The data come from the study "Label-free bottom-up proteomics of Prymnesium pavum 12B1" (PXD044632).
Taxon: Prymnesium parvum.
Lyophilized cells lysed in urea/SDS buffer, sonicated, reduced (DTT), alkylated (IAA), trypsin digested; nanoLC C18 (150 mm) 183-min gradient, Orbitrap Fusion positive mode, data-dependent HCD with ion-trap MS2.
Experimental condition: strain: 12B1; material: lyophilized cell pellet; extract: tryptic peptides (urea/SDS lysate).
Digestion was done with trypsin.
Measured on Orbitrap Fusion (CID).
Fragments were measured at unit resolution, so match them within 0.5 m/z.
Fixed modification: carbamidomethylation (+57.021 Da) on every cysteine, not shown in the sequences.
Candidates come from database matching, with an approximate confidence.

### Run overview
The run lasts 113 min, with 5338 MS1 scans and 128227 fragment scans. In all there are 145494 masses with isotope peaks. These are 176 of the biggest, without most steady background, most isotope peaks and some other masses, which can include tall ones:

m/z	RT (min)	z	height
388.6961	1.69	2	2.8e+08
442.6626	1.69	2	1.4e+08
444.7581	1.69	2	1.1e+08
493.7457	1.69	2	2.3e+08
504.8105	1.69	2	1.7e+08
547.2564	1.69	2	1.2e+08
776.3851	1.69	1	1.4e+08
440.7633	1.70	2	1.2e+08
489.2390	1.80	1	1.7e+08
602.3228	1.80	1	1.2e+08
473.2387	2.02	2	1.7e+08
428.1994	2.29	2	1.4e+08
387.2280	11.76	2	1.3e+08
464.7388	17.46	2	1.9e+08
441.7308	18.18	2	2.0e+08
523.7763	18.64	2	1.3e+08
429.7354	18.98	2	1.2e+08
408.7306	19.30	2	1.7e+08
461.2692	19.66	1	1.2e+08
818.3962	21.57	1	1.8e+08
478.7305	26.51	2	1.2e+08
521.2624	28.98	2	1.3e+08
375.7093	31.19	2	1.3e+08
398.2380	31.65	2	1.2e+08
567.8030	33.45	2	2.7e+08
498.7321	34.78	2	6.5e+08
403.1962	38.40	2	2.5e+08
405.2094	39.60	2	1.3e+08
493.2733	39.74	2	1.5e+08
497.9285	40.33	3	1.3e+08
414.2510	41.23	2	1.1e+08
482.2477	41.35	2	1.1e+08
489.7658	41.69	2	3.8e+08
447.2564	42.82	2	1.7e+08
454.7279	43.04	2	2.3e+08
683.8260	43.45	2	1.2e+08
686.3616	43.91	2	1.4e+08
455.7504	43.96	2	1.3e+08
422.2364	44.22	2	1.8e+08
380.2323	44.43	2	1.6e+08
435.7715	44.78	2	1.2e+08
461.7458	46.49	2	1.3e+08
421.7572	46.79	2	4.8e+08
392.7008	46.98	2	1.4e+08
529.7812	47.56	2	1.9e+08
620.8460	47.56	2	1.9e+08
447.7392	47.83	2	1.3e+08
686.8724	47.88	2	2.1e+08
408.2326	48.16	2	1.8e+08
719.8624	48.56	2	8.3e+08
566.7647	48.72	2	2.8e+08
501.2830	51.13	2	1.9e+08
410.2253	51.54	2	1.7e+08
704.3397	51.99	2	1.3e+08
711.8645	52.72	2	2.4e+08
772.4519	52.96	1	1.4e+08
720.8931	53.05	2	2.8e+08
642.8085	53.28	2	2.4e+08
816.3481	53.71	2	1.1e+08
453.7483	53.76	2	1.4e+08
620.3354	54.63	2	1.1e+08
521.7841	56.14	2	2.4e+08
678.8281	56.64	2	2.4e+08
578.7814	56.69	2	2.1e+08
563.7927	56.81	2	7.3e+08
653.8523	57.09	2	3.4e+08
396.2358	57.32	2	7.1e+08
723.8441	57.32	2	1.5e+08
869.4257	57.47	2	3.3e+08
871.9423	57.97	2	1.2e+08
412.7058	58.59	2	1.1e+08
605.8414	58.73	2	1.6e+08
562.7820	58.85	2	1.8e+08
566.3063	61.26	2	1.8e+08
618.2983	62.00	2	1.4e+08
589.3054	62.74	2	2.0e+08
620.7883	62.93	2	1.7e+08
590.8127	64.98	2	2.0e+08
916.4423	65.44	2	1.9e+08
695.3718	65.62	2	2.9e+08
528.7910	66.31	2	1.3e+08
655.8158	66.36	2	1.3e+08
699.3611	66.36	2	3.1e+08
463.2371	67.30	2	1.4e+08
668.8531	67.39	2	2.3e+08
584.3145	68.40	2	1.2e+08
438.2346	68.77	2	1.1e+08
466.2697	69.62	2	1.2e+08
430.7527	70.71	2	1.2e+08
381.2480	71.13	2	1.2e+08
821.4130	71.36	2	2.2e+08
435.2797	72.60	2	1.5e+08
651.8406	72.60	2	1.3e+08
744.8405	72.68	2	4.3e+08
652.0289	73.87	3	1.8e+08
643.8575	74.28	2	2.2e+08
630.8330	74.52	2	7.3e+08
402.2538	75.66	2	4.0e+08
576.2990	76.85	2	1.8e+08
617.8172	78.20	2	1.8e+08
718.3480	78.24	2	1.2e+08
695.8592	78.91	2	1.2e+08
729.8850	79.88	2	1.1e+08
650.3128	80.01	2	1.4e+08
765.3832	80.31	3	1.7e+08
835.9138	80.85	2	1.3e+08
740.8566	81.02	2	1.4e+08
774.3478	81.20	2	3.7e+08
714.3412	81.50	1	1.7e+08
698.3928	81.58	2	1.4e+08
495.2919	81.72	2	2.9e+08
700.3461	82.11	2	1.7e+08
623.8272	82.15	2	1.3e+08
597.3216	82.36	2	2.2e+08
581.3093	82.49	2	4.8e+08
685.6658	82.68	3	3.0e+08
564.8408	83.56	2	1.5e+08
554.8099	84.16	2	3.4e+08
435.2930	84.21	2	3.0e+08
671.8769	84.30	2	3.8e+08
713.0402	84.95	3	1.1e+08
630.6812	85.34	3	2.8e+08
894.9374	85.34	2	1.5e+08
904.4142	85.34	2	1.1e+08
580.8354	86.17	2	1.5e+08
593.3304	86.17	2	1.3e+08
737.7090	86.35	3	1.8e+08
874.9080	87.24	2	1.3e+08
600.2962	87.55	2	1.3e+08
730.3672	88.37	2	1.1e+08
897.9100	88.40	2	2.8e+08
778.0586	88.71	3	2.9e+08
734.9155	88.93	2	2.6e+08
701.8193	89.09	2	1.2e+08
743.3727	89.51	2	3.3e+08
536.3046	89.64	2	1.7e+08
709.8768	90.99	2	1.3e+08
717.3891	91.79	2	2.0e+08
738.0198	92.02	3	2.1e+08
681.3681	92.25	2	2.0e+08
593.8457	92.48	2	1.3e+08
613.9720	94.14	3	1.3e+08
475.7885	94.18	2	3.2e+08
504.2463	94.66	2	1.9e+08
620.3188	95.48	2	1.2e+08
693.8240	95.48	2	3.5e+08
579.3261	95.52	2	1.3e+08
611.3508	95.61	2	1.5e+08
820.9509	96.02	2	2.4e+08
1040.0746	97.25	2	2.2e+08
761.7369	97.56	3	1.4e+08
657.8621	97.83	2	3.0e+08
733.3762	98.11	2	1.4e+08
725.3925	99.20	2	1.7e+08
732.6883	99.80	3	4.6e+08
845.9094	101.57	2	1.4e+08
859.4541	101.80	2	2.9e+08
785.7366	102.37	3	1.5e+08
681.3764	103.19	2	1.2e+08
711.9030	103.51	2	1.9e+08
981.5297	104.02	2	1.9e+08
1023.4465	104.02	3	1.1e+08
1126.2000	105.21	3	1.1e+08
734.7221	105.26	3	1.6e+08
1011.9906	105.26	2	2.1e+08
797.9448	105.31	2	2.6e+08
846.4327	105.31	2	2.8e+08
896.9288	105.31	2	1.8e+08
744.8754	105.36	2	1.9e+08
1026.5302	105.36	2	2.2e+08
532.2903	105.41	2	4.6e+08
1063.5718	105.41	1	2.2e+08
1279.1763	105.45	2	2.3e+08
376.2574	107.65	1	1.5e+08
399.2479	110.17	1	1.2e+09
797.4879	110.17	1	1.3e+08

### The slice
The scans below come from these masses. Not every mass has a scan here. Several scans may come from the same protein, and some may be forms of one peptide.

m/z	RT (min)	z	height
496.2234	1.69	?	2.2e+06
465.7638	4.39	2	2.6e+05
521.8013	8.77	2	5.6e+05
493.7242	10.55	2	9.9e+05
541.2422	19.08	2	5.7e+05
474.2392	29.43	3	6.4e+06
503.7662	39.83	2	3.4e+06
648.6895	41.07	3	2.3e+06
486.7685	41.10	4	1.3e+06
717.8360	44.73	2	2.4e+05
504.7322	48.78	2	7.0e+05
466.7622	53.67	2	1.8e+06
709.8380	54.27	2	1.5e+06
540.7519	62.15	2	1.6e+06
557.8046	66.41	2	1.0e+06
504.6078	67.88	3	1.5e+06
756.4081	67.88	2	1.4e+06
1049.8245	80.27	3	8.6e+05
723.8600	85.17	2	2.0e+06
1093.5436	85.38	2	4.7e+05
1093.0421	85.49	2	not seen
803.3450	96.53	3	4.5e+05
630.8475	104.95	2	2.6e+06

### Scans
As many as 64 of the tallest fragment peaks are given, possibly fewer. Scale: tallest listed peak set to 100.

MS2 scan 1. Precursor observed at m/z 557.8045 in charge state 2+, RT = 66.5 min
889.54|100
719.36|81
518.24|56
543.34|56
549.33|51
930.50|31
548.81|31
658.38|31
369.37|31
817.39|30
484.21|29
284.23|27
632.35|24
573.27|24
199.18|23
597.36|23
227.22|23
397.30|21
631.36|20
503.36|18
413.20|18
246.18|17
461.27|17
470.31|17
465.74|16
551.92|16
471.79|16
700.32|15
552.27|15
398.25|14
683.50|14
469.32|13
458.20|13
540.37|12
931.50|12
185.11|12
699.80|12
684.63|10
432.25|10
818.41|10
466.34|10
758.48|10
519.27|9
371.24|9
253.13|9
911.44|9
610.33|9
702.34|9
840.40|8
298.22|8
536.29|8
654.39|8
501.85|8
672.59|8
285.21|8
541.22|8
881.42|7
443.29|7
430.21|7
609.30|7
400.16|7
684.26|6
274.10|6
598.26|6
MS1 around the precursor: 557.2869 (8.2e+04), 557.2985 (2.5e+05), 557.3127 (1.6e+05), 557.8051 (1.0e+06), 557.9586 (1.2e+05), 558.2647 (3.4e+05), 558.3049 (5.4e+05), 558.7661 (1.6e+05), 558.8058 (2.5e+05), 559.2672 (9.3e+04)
Best hit: LAIDALGGEAGK
ID confidence: 99%
Source protein: enoyl-[acyl-carrier-protein] reductase (AB1Y20_004257, A0AB34J974)
Interpreted peaks: 185.11 = b2, 298.22 = b3, 400.16 = y9-H2O 2+, 413.20 = b4, 443.29 = y5-H2O, 461.27 = y5, 465.74 = y10 2+, 484.21 = b5, 518.24 = y6, 519.27 = y6 isotope, 548.81 = parent-H2O 2+, 597.36 = b6, 598.26 = b6 isotope, 631.36 = y7, 654.39 = b7, 702.34 = y8, 817.39 = y9, 818.41 = y9 isotope, 840.40 = b9, 911.44 = b10, 930.50 = y10, 931.50 = y10 isotope

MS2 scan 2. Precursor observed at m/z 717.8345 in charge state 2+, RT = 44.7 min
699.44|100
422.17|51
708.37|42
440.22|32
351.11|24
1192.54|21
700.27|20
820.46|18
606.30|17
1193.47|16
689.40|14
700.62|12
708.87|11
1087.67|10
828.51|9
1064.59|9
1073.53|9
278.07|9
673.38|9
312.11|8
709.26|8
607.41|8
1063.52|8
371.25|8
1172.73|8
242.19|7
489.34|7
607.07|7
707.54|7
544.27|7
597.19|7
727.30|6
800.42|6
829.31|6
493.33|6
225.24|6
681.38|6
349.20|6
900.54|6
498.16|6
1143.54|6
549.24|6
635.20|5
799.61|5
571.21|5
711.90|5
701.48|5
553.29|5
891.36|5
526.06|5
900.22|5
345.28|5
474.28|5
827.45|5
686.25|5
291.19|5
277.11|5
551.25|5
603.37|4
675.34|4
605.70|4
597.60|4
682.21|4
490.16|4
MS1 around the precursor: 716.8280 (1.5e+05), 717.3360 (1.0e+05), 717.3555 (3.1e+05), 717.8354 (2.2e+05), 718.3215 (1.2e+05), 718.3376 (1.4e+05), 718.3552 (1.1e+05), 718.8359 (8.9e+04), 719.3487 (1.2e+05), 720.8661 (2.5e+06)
Best hit: EM[+15.9949]APVAPTASSAMR
ID confidence: 90%
Source protein: enoyl-[acyl-carrier-protein] reductase (AB1Y20_004257, A0AB34J974)
Interpreted peaks: 277.11 = b2, 544.27 = b5, 551.25 = y5, 597.19 = b6-H2O, 708.37 = parent-H2O 2+, 820.46 = y8, 891.36 = y9, 1087.67 = y11

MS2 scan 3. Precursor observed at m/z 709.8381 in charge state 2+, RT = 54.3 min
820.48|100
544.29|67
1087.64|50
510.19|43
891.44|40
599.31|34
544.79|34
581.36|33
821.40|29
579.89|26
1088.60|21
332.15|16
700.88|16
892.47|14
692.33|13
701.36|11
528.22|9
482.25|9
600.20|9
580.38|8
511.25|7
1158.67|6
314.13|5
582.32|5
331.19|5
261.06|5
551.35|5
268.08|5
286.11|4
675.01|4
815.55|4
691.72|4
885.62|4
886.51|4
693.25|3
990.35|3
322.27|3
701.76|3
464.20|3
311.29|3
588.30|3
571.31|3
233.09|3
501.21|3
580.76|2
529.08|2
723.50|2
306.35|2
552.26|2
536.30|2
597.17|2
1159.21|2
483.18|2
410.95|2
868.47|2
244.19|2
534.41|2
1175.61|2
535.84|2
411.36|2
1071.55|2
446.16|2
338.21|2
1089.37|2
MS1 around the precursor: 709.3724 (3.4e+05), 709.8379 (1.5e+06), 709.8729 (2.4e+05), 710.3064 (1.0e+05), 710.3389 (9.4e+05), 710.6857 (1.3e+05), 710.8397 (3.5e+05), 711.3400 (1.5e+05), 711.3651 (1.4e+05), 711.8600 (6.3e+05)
Relative to scan 2, this peptide measures about 15.99 Da lighter. Recurring here: scan 2's y5, y8, y9 and y11. Moved by the same mass: scan 2's b2 to 261.06, b5 to 528.22.
Best hit: EMAPVAPTASSAMR
ID confidence: 99%
Source protein: enoyl-[acyl-carrier-protein] reductase (AB1Y20_004257, A0AB34J974)
Interpreted peaks: 233.09 = a2, 261.06 = b2, 314.13 = b3-H2O, 332.15 = b3, 464.20 = y4, 510.19 = b5-H2O, 528.22 = b5, 529.08 = b5 isotope, 544.29 = y11 2+, 551.35 = y5, 571.31 = a6, 579.89 = y12 2+, 581.36 = b6-H2O, 599.31 = b6, 600.20 = b6 isotope, 700.88 = parent-H2O 2+, 723.50 = y7, 820.48 = y8, 821.40 = y8 isotope, 868.47 = b9, 891.44 = y9, 892.47 = y9 isotope, 1087.64 = y11, 1088.60 = y11 isotope, 1158.67 = y12

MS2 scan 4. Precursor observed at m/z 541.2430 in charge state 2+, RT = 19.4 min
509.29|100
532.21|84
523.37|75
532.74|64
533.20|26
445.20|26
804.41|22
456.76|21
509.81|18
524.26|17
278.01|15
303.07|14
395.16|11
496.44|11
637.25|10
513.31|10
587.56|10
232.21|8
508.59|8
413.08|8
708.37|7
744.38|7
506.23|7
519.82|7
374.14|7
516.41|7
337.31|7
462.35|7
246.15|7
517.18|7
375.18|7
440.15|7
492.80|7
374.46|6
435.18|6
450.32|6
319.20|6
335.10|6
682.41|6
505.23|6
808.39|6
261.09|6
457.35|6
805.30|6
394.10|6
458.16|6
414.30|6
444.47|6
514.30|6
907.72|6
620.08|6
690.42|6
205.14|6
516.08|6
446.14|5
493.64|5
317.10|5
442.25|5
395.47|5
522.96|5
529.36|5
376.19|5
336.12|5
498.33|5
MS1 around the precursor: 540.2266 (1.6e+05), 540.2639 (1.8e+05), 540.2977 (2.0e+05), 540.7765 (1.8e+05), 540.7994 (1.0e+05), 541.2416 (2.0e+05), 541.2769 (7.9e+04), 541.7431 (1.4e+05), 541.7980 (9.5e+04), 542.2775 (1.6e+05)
Best hit: YNGCAAAAAGR
ID confidence: 99%
Source protein: BTB domain-containing protein (AB1Y20_016237, A0AB34IEJ6)
Interpreted peaks: 232.21 = y2, 261.09 = b2-NH3, 278.01 = b2, 303.07 = y3, 317.10 = b3-H2O, 335.10 = b3, 445.20 = y5, 446.14 = y5 isotope, 516.41 = y6, 532.21 = parent-H2O 2+, 587.56 = y7, 637.25 = b6, 690.42 = b7-H2O, 708.37 = b7, 804.41 = y9, 805.30 = y9 isotope

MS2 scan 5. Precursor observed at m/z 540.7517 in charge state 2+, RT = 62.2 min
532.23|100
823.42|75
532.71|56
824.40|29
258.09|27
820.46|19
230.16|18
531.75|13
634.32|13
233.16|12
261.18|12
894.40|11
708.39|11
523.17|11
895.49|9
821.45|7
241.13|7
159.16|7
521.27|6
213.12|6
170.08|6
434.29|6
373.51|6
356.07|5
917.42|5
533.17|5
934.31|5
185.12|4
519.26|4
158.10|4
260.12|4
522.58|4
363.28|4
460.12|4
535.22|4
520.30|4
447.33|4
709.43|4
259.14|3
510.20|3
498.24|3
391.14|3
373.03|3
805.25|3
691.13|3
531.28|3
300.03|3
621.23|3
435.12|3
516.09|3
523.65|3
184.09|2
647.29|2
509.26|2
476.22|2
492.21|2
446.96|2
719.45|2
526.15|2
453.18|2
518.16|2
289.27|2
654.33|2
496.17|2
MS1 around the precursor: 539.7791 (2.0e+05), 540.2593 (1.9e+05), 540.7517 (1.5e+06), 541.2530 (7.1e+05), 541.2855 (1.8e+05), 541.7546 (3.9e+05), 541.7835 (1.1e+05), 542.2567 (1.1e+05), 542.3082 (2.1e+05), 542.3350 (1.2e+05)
Best hit: WADSTEMLK
ID confidence: 99%
Source protein: enoyl-[acyl-carrier-protein] reductase (AB1Y20_004257, A0AB34J974)
Interpreted peaks: 230.16 = a2, 258.09 = b2, 260.12 = y2, 373.03 = b3, 391.14 = y3, 460.12 = b4, 532.23 = parent-H2O 2+, 532.71 = parent-NH3 2+, 621.23 = y5, 708.39 = y6, 709.43 = y6 isotope, 823.42 = y7, 824.40 = y7 isotope, 894.40 = y8, 934.31 = b8

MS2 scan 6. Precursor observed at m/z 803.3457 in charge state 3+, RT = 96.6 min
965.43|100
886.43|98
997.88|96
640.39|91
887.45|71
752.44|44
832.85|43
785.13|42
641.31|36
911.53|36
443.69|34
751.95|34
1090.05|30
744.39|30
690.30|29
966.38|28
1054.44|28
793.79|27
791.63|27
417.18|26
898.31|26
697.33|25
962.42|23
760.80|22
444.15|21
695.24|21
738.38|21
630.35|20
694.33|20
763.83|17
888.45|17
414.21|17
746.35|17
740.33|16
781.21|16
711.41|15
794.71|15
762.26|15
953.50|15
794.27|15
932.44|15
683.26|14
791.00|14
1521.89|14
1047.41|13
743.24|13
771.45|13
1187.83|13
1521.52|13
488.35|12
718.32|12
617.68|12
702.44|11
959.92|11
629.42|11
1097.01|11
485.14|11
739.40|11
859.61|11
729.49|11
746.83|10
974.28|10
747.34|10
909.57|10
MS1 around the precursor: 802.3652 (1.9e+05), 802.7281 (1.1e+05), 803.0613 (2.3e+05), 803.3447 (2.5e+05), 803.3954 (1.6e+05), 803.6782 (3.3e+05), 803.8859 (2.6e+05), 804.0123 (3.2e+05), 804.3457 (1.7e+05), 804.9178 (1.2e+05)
Best hit: DGQIAQMGNQMSHGAGFDAWMR
ID confidence: 90%
Source protein: enoyl-[acyl-carrier-protein] reductase (AB1Y20_004257, A0AB34J974)
Interpreted peaks: 414.21 = b4, 485.14 = b5, 617.68 = y11 2+, 683.26 = y12 2+, 744.39 = b7, 763.83 = b15 2+, 832.85 = y15 2+, 898.31 = y16 2+ or b9-NH3, 953.50 = y8, 962.42 = y17 2+, 997.88 = y18 2+, 1054.44 = y19 2+

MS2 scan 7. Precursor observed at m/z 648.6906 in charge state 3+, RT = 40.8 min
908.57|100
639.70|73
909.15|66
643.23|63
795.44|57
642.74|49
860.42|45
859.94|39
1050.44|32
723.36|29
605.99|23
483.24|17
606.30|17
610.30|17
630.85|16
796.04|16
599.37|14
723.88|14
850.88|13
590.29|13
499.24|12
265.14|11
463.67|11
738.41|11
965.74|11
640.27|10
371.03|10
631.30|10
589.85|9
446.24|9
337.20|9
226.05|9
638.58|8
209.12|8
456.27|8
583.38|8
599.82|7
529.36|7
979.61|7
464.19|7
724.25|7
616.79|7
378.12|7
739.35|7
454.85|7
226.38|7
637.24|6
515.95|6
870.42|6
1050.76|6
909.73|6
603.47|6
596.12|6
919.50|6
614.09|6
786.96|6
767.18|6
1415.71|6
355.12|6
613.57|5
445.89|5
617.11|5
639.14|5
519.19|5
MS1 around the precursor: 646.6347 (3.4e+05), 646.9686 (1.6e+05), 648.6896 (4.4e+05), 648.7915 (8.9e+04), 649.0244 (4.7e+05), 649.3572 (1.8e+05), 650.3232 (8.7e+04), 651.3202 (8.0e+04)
Best hit: KPEGSPAVAAAPIPERPTR
ID confidence: 99%
Source protein: Proteophosphoglycan ppg4 (AB1Y20_007411, A0AB34IXG4)
Interpreted peaks: 209.12 = b2-NH3, 226.05 = b2, 265.14 = y4 2+, 337.20 = b3-H2O, 355.12 = b3, 445.89 = b10-H2O 2+, 454.85 = b10 2+, 499.24 = b5, 529.36 = y4, 590.29 = y11 2+, 606.30 = y18 3+, 630.85 = y12-H2O 2+ or y12-NH3 2+, 639.70 = y12 2+, 642.74 = parent-H2O 3+, 723.36 = y14 2+, 738.41 = y6-NH3 or a8, 767.18 = y15 2+, 795.44 = y16 2+, 860.42 = y17 2+, 908.57 = b10 or y18 2+, 965.74 = y8, 979.61 = b11, 1415.71 = b15

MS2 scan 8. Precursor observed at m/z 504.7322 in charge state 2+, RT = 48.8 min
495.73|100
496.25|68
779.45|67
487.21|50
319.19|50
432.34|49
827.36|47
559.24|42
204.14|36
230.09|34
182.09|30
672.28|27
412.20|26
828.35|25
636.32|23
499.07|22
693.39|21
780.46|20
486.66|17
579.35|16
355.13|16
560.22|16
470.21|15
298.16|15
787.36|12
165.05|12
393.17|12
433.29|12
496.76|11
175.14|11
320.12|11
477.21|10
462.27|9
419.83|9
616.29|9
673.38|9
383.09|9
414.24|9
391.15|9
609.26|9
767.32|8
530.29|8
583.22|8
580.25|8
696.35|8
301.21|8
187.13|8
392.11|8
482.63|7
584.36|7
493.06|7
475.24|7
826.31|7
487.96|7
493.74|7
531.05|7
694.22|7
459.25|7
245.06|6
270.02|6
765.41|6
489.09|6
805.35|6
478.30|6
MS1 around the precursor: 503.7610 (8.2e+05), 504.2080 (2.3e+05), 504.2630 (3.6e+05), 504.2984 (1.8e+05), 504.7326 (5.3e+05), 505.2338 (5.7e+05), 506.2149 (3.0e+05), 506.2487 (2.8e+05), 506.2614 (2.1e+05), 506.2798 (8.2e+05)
Best hit: EGEGGFLDGK
ID confidence: 99%
Source protein: Integrin alpha-2 domain-containing protein (AB1Y20_010409, A0AB34IRB7)
Interpreted peaks: 204.14 = y2, 298.16 = b3-H2O, 301.21 = y3-H2O, 319.19 = y3, 355.13 = b4-H2O, 412.20 = b5-H2O, 414.24 = y4-H2O, 432.34 = y4, 433.29 = y4 isotope, 495.73 = parent-H2O 2+, 559.24 = b6-H2O, 560.22 = b6-H2O isotope, 579.35 = y5, 580.25 = y5 isotope, 636.32 = y6, 672.28 = b7-H2O, 673.38 = b7-H2O isotope, 693.39 = y7, 694.22 = y7 isotope, 787.36 = b8-H2O

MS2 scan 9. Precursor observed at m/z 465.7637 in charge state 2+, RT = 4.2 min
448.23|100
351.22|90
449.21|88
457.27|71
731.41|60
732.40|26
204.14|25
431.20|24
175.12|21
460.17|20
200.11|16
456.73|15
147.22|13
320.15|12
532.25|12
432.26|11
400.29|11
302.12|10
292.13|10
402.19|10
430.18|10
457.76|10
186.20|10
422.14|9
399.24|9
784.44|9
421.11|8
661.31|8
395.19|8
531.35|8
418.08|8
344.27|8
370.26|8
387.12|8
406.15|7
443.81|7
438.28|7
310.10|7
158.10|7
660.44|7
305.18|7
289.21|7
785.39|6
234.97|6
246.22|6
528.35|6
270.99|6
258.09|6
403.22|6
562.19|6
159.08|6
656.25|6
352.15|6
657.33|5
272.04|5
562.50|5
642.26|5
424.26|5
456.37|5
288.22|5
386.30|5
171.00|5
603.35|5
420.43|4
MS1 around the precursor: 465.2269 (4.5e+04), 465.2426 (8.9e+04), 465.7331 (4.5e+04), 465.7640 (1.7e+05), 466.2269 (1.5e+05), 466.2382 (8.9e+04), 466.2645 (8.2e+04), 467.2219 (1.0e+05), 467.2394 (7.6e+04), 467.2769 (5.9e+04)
Best hit: AKAELEAAK
ID confidence: 95%
Source protein: Proteophosphoglycan ppg4 (AB1Y20_007411, A0AB34IXG4)
Interpreted peaks: 147.22 = y1, 200.11 = b2, 289.21 = y3, 400.29 = b4, 430.18 = y8 2+, 456.73 = parent-H2O 2+, 531.35 = y5, 660.44 = y6, 731.41 = y7, 732.40 = y7 isotope, 784.44 = b8

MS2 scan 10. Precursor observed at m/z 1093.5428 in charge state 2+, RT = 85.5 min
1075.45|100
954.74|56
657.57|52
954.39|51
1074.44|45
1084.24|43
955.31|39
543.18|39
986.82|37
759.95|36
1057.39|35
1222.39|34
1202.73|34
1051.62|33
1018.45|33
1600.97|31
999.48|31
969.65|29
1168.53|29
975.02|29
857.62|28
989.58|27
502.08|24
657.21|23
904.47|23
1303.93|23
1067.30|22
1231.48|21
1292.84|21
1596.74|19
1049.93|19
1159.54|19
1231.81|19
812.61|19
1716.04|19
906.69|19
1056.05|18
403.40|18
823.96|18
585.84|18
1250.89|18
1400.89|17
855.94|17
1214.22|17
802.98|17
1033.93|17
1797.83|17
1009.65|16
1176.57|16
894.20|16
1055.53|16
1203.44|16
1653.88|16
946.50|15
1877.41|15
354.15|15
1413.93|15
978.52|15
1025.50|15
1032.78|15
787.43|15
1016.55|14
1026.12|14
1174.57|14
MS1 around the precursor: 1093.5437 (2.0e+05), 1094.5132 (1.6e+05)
Best hit: AAAQQDPEATFTPTVNPLSAR isolated at M+1
ID confidence: 99%
Source protein: EF-hand domain-containing protein (AB1Y20_016658, A0AB34IC03)
Interpreted peaks: 543.18 = y5, 657.57 = y6, 857.62 = y8, 954.74 = y9, 986.82 = y18 2+, 1055.53 = y10, 1057.39 = y20 2+, 1084.24 = parent-H2O 2+, 1202.73 = y11, 1231.48 = b12, 1303.93 = y12, 1600.97 = y15, 1716.04 = y16

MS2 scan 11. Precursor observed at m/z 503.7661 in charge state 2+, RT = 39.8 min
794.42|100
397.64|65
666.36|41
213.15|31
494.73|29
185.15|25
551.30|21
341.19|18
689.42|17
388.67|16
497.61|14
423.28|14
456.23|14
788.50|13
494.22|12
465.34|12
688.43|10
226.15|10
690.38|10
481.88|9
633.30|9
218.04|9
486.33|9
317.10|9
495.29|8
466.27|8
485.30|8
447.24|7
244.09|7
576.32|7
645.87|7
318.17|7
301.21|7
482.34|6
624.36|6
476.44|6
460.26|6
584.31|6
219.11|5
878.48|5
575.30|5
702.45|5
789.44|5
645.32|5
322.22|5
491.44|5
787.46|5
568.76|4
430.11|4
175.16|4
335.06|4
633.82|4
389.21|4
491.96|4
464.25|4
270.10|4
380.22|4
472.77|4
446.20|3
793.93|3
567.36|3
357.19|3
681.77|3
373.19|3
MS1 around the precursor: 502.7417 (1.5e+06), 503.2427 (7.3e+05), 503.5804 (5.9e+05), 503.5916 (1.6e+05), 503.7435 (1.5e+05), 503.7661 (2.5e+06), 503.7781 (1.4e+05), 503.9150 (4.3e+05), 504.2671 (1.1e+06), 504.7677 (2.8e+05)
Best hit: LVQDGATFR
ID confidence: 99%
Source protein: enoyl-[acyl-carrier-protein] reductase (AB1Y20_004257, A0AB34J974)
Interpreted peaks: 175.16 = y1, 185.15 = a2, 213.15 = b2, 322.22 = y2, 341.19 = b3, 388.67 = y7-H2O 2+, 397.64 = y7 2+, 423.28 = y3, 447.24 = y8 2+, 456.23 = b4, 485.30 = a5, 494.22 = y4, 494.73 = parent-H2O 2+, 551.30 = y5, 567.36 = b6-NH3, 584.31 = b6, 666.36 = y6, 794.42 = y7

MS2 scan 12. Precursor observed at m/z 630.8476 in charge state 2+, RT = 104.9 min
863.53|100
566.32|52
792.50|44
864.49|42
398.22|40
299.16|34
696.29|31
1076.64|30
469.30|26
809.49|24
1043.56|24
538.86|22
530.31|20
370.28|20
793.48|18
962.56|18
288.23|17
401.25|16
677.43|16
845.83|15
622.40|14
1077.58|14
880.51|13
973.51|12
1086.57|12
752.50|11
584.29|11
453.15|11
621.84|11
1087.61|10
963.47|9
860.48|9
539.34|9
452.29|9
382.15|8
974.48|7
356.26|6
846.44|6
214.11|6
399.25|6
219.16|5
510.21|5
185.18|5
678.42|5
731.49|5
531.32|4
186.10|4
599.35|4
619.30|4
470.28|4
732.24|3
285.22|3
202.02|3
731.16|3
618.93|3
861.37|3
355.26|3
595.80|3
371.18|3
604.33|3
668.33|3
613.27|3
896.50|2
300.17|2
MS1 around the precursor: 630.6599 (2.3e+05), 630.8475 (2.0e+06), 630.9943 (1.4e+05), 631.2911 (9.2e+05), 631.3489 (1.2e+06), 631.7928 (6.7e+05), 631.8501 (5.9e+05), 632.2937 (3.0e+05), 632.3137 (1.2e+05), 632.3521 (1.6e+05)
Best hit: AINVADFELLR
ID confidence: 99%
Source protein: Small EDRK-rich factor-like N-terminal domain-containing protein (AB1Y20_010621, A0AB34IRZ4)
Interpreted peaks: 185.18 = b2, 288.23 = y2, 299.16 = b3, 370.28 = a4, 398.22 = b4, 399.25 = b4 isotope, 401.25 = y3, 452.29 = b5-NH3, 469.30 = b5, 470.28 = b5 isotope, 530.31 = y4, 531.32 = y4 isotope, 538.86 = y9 2+, 566.32 = b6-H2O, 584.29 = b6, 621.84 = parent-H2O 2+, 677.43 = y5, 678.42 = y5 isotope, 731.49 = b7, 792.50 = y6, 793.48 = y6 isotope, 846.44 = y7-NH3, 860.48 = b8, 861.37 = b8 isotope, 863.53 = y7, 864.49 = y7 isotope, 962.56 = y8, 963.47 = y8 isotope, 973.51 = b9, 974.48 = b9 isotope, 1076.64 = y9, 1077.58 = y9 isotope, 1086.57 = b10, 1087.61 = b10 isotope

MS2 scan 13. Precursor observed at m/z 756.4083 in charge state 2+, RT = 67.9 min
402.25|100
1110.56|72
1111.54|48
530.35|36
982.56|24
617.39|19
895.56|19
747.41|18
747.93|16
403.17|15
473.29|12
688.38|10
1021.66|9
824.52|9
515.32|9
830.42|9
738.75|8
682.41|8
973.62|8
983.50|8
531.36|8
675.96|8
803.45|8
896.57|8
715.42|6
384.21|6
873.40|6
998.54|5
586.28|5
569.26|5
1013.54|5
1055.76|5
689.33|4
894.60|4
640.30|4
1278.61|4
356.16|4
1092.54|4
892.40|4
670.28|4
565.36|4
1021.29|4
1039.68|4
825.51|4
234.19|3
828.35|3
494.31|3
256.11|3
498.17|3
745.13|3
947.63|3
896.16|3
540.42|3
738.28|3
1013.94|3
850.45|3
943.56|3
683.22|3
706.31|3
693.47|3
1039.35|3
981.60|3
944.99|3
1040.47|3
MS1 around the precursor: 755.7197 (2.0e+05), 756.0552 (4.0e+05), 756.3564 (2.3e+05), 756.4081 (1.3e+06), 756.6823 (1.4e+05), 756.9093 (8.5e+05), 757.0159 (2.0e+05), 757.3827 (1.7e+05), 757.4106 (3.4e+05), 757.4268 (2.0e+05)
Best hit: AAAAAAAALAAASGAPASK
ID confidence: 99%
Source protein: Small EDRK-rich factor-like N-terminal domain-containing protein (AB1Y20_010621, A0AB34IRZ4)
Interpreted peaks: 234.19 = y2, 356.16 = b5, 384.21 = y4-H2O, 402.25 = y4, 403.17 = y4 isotope, 473.29 = y5, 498.17 = b7, 530.35 = y6, 531.36 = y6 isotope, 569.26 = b8, 617.39 = y7, 670.28 = y8-H2O, 682.41 = b9, 683.22 = b9 isotope, 688.38 = y8, 689.33 = y8 isotope, 747.41 = parent-H2O 2+, 824.52 = b11, 825.51 = b11 isotope, 830.42 = y10, 895.56 = b12, 943.56 = y11, 982.56 = b13, 983.50 = b13 isotope, 1021.66 = b14-H2O, 1039.68 = b14, 1092.54 = b15-H2O, 1110.56 = b15, 1111.54 = b15 isotope, 1278.61 = b17

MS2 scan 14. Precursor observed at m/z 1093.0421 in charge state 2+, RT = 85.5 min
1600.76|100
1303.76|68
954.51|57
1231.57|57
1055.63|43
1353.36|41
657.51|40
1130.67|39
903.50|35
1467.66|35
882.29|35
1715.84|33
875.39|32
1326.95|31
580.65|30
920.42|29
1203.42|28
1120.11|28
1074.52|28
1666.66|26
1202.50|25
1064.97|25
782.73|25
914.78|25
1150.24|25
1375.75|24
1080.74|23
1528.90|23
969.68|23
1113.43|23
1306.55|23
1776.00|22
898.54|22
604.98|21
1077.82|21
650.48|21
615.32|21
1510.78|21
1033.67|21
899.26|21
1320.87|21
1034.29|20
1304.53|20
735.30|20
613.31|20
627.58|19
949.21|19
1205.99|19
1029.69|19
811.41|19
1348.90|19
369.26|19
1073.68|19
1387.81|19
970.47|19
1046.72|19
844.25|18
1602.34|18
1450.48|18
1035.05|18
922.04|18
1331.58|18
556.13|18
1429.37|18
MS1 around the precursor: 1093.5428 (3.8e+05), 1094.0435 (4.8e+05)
Best hit: AAAQQDPEATFTPTVNPLSAR
ID confidence: 99%
Source protein: EF-hand domain-containing protein (AB1Y20_016658, A0AB34IC03)
Interpreted peaks: 657.51 = y6, 811.41 = b8, 882.29 = b9, 954.51 = y9, 1055.63 = y10, 1113.43 = b11-NH3, 1130.67 = b11, 1202.50 = y11, 1231.57 = b12, 1303.76 = y12, 1510.78 = b15-H2O, 1528.90 = b15, 1600.76 = y15, 1715.84 = y16

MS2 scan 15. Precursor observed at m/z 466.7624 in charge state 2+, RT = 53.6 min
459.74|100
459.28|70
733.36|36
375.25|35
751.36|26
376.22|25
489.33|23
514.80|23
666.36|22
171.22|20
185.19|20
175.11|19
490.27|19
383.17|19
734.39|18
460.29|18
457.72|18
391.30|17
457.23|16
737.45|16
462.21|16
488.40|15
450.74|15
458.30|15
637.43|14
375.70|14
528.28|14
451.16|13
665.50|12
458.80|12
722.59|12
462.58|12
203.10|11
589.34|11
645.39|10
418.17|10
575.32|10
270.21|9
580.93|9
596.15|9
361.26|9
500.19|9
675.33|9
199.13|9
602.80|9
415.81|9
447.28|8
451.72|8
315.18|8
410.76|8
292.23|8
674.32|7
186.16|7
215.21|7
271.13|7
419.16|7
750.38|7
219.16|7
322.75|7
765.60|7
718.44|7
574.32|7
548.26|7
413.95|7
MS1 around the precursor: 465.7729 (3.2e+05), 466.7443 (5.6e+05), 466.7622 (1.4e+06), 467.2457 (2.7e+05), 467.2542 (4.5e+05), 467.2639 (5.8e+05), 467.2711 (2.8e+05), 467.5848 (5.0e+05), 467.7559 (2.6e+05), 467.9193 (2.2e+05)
Best hit: no confident match

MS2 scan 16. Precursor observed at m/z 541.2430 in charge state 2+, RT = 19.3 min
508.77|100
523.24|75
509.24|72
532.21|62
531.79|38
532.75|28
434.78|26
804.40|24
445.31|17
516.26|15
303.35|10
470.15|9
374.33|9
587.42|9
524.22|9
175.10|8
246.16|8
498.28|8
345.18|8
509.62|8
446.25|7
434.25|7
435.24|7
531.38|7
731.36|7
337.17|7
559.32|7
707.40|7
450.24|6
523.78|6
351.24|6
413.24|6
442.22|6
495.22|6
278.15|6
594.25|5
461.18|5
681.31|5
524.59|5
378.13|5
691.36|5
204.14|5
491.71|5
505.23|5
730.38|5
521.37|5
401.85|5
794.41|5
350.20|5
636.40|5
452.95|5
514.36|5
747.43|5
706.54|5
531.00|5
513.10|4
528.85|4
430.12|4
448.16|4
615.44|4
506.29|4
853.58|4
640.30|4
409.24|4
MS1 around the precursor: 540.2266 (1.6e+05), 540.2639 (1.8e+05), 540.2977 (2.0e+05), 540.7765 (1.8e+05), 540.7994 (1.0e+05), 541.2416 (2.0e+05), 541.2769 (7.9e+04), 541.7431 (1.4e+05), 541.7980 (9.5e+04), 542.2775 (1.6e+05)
The same precursor as scan 4 and at about the same time. Shared peaks include scan 4's b2, y3, y5, y6, y7 and y9.
Best hit: YNGCAAAAAGR
ID confidence: 99%
Source protein: BTB domain-containing protein (AB1Y20_016237, A0AB34IEJ6)
Interpreted peaks: 175.10 = y1, 278.15 = b2, 303.35 = y3, 374.33 = y4, 445.31 = y5, 495.22 = b4, 516.26 = y6, 532.21 = parent-H2O 2+, 587.42 = y7, 691.36 = b7-NH3, 730.38 = y8-NH3, 747.43 = y8, 804.40 = y9

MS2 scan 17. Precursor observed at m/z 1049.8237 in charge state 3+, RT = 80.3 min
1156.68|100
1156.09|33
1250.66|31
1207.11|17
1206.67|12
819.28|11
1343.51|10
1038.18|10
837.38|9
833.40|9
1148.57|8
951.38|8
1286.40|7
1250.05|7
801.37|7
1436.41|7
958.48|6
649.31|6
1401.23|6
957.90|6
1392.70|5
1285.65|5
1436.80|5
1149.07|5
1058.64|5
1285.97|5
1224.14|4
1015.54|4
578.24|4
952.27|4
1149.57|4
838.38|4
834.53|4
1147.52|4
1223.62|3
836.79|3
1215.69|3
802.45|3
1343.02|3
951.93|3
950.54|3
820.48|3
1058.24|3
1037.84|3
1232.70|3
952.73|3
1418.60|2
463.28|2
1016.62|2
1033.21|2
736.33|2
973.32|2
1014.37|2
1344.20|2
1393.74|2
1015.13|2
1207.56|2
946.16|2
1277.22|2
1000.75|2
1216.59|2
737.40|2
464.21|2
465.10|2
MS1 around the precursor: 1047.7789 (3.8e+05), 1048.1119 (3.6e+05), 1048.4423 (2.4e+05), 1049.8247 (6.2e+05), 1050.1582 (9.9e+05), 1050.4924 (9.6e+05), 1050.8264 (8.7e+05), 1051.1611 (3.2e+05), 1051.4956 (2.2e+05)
Best hit: LYADDASTPVSINEAAHPYEVAPSTQSADK
ID confidence: 99%
Source protein: Integrin alpha-2 domain-containing protein (AB1Y20_010409, A0AB34IRB7)
Interpreted peaks: 463.28 = b4, 578.24 = b5, 819.28 = b8-H2O, 820.48 = b8-H2O isotope, 833.40 = y8, 834.53 = y8 isotope, 837.38 = b8, 838.38 = b8 isotope, 1015.54 = b10-H2O, 1016.62 = b10-H2O isotope, 1058.24 = y20 2+, 1156.09 = y22 2+, 1206.67 = y23 2+ or b23 2+, 1215.69 = b12-H2O, 1216.59 = b12-H2O isotope, 1285.65 = y25 2+, 1343.51 = y26 2+, 1392.70 = y13, 1393.74 = y13 isotope, 1436.41 = y28 2+

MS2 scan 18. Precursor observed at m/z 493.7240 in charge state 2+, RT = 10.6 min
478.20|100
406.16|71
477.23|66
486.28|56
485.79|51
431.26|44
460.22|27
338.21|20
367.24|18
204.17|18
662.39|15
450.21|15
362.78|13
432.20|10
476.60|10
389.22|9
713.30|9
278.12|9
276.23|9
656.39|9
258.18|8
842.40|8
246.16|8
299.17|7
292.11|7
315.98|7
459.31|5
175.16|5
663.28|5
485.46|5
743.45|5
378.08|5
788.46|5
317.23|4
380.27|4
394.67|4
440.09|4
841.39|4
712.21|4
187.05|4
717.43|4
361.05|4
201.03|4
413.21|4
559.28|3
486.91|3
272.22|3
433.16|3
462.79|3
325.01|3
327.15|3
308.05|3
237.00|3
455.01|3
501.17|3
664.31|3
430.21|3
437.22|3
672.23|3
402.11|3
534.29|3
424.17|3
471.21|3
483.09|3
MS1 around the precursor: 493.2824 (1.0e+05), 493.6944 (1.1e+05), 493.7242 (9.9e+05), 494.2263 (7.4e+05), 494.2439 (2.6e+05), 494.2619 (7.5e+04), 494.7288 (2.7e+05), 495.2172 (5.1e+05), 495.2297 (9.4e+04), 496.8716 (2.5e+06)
Best hit: no reliable match

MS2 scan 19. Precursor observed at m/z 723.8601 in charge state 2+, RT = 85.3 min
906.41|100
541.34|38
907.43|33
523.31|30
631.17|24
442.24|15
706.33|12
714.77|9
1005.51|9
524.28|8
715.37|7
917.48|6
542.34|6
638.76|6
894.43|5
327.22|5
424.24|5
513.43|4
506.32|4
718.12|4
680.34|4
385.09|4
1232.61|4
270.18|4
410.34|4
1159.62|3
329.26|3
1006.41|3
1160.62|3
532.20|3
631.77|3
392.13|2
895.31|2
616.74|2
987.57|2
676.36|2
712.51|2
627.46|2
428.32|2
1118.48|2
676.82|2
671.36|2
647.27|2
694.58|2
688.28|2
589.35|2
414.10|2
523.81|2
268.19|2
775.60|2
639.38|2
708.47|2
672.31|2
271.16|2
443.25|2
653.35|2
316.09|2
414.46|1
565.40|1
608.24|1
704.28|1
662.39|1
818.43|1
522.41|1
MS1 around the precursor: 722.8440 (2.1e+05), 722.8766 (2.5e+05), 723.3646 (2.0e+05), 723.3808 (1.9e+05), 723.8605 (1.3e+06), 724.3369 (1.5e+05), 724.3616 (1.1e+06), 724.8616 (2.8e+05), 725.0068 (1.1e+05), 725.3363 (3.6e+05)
Best hit: TINLVPDDAGFER
ID confidence: 99%
Source protein: enoyl-[acyl-carrier-protein] reductase (AB1Y20_004257, A0AB34J974)
Interpreted peaks: 329.26 = b3, 424.24 = b4-H2O, 442.24 = b4, 443.25 = b4 isotope, 513.43 = a5, 523.31 = b5-H2O, 541.34 = b5, 542.34 = b5 isotope, 616.74 = y11 2+, 676.36 = y6-H2O, 714.77 = parent-H2O 2+, 906.41 = y8, 907.43 = y8 isotope, 987.57 = y9-H2O, 1005.51 = y9, 1006.41 = y9 isotope, 1232.61 = y11

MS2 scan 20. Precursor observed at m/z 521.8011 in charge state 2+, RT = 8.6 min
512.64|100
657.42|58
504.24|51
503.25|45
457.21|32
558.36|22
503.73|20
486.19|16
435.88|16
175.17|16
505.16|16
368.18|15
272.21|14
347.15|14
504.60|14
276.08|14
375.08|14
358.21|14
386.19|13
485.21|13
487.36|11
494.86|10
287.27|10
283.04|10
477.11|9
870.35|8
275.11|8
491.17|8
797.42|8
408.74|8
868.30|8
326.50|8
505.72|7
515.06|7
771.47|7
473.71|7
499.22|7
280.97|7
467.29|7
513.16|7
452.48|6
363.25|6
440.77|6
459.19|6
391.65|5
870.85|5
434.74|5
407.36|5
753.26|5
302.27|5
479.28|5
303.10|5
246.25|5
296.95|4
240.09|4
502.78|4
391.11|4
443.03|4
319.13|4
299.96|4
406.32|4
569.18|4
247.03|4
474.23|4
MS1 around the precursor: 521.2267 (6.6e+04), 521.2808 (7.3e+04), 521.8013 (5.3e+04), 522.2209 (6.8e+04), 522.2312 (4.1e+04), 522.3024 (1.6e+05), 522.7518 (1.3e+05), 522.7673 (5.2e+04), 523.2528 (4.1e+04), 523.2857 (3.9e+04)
Best hit: ATGGVVASKPR
ID confidence: 99%
Source protein: enoyl-[acyl-carrier-protein] reductase (AB1Y20_004257, A0AB34J974)
Interpreted peaks: 175.17 = y1, 272.21 = y2, 287.27 = b4, 358.21 = a5, 368.18 = b5-H2O, 386.19 = b5, 407.36 = y8 2+, 435.88 = y9 2+, 467.29 = b6-H2O, 485.21 = b6, 487.36 = y4, 512.64 = parent-H2O 2+, 558.36 = y5, 657.42 = y6, 771.47 = b9

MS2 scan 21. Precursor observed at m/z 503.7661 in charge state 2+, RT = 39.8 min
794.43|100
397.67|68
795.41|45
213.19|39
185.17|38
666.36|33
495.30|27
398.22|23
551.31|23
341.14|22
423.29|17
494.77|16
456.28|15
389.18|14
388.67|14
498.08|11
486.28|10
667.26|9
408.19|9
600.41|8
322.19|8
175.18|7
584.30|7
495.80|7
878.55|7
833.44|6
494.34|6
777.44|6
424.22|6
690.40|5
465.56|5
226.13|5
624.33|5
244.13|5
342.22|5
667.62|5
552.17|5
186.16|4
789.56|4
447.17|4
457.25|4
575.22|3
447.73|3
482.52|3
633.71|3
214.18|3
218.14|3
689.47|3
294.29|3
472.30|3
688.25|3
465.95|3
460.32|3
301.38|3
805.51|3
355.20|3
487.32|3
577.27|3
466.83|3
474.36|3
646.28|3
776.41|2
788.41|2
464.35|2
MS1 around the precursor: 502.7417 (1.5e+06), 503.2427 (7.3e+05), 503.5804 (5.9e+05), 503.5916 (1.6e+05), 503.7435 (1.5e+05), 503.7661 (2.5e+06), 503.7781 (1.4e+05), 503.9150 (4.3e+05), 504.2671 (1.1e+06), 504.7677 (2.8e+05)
The same precursor as scan 11 and at about the same time. Shared peaks include scan 11's y1, y2, y3, y4, y5, y6, y7 and y7 2+.
Best hit: LVQDGATFR
ID confidence: 99%
Source protein: enoyl-[acyl-carrier-protein] reductase (AB1Y20_004257, A0AB34J974)
Interpreted peaks: 175.18 = y1, 185.17 = a2, 213.19 = b2, 322.19 = y2, 341.14 = b3, 388.67 = y7-H2O 2+, 397.67 = y7 2+, 423.29 = y3, 424.22 = y3 isotope, 456.28 = b4, 457.25 = b4 isotope, 494.34 = y4, 494.77 = parent-H2O 2+, 551.31 = y5, 552.17 = y5 isotope, 584.30 = b6, 666.36 = y6, 667.26 = y6 isotope, 776.41 = y7-H2O, 777.44 = y7-NH3, 794.43 = y7, 795.41 = y7 isotope

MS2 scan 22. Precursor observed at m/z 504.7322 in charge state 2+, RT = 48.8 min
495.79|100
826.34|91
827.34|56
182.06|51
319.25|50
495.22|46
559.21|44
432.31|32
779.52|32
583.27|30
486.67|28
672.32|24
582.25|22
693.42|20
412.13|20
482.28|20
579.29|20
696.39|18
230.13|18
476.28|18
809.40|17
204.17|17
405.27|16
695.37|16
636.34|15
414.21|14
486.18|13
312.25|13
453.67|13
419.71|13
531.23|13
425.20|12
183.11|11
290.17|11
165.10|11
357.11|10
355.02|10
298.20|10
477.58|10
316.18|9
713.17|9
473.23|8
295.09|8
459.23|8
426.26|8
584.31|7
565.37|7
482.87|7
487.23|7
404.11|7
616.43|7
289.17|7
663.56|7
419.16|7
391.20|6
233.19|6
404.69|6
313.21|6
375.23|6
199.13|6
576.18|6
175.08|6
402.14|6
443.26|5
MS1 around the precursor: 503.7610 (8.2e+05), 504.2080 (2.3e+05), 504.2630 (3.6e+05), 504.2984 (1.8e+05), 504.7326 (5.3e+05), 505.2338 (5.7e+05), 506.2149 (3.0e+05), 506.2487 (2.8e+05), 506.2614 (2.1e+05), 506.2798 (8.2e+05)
The same precursor as scan 8 and at about the same time. Recurring here: that scan's y2, y3, y4, y5, y6 and y7.
Best hit: EGEGGFLDGK
ID confidence: 99%
Source protein: Integrin alpha-2 domain-containing protein (AB1Y20_010409, A0AB34IRB7)
Interpreted peaks: 204.17 = y2, 290.17 = y5 2+, 298.20 = b3-H2O, 316.18 = b3, 319.25 = y3, 412.13 = b5-H2O or y8 2+, 432.31 = y4, 495.79 = parent-H2O 2+, 559.21 = b6-H2O, 579.29 = y5, 636.34 = y6, 672.32 = b7-H2O, 693.42 = y7

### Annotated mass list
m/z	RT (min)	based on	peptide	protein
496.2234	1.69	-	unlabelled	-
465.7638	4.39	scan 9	AKAELEAAK	Proteophosphoglycan ppg4 (A0AB34IXG4)
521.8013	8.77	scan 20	ATGGVVASKPR	enoyl-[acyl-carrier-protein] reductase (A0AB34J974)
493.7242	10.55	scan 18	unlabelled	-
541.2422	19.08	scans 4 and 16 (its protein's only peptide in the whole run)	YNGCAAAAAGR	BTB domain-containing protein (A0AB34IEJ6) (rests on one peptide)
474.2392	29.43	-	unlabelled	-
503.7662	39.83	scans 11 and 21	LVQDGATFR	enoyl-[acyl-carrier-protein] reductase (A0AB34J974)
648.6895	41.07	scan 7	KPEGSPAVAAAPIPERPTR	Proteophosphoglycan ppg4 (A0AB34IXG4)
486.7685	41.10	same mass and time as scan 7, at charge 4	KPEGSPAVAAAPIPERPTR	Proteophosphoglycan ppg4 (A0AB34IXG4)
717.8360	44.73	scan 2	EM[+15.9949]APVAPTASSAMR	enoyl-[acyl-carrier-protein] reductase (A0AB34J974)
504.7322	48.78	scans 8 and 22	EGEGGFLDGK	Integrin alpha-2 domain-containing protein (A0AB34IRB7)
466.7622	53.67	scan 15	unlabelled	-
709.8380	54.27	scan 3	EMAPVAPTASSAMR	enoyl-[acyl-carrier-protein] reductase (A0AB34J974)
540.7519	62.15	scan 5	WADSTEMLK	enoyl-[acyl-carrier-protein] reductase (A0AB34J974)
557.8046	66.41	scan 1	LAIDALGGEAGK	enoyl-[acyl-carrier-protein] reductase (A0AB34J974)
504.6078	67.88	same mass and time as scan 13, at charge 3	AAAAAAAALAAASGAPASK	Small EDRK-rich factor-like N-terminal domain-containing protein (A0AB34IRZ4)
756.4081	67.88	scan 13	AAAAAAAALAAASGAPASK	Small EDRK-rich factor-like N-terminal domain-containing protein (A0AB34IRZ4)
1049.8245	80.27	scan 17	LYADDASTPVSINEAAHPYEVAPSTQSADK	Integrin alpha-2 domain-containing protein (A0AB34IRB7)
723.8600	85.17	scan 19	TINLVPDDAGFER	enoyl-[acyl-carrier-protein] reductase (A0AB34J974)
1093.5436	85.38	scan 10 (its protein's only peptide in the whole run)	AAAQQDPEATFTPTVNPLSAR isolated at M+1	EF-hand domain-containing protein (A0AB34IC03) (rests on one peptide)
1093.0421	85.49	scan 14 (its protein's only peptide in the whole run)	AAAQQDPEATFTPTVNPLSAR	EF-hand domain-containing protein (A0AB34IC03) (rests on one peptide)
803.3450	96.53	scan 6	DGQIAQMGNQMSHGAGFDAWMR	enoyl-[acyl-carrier-protein] reductase (A0AB34J974)
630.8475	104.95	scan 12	AINVADFELLR	Small EDRK-rich factor-like N-terminal domain-containing protein (A0AB34IRZ4)

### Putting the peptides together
- Scans 1, 2, 3, 5, 6, 11, 19, 20 and 21: 7 peptides of enoyl-[acyl-carrier-protein] reductase (AB1Y20_004257, A0AB34J974). These scans cover residues 101-122, 355-367, 401-412, 508-516, 556-580 and 585-593 of its 654 residues.
- Scans 7 and 9: 2 peptides of Proteophosphoglycan ppg4 (AB1Y20_007411, A0AB34IXG4). These scans cover residues 53-71 and 454-462 of its 469 residues.
- Scans 8, 17 and 22: 2 peptides of Integrin alpha-2 domain-containing protein (AB1Y20_010409, A0AB34IRB7). These scans cover residues 157-166 and 478-507 of its 744 residues.
- Scans 12 and 13: 2 peptides of Small EDRK-rich factor-like N-terminal domain-containing protein (AB1Y20_010621, A0AB34IRZ4). These scans cover residues 98-116 and 241-251 of its 256 residues.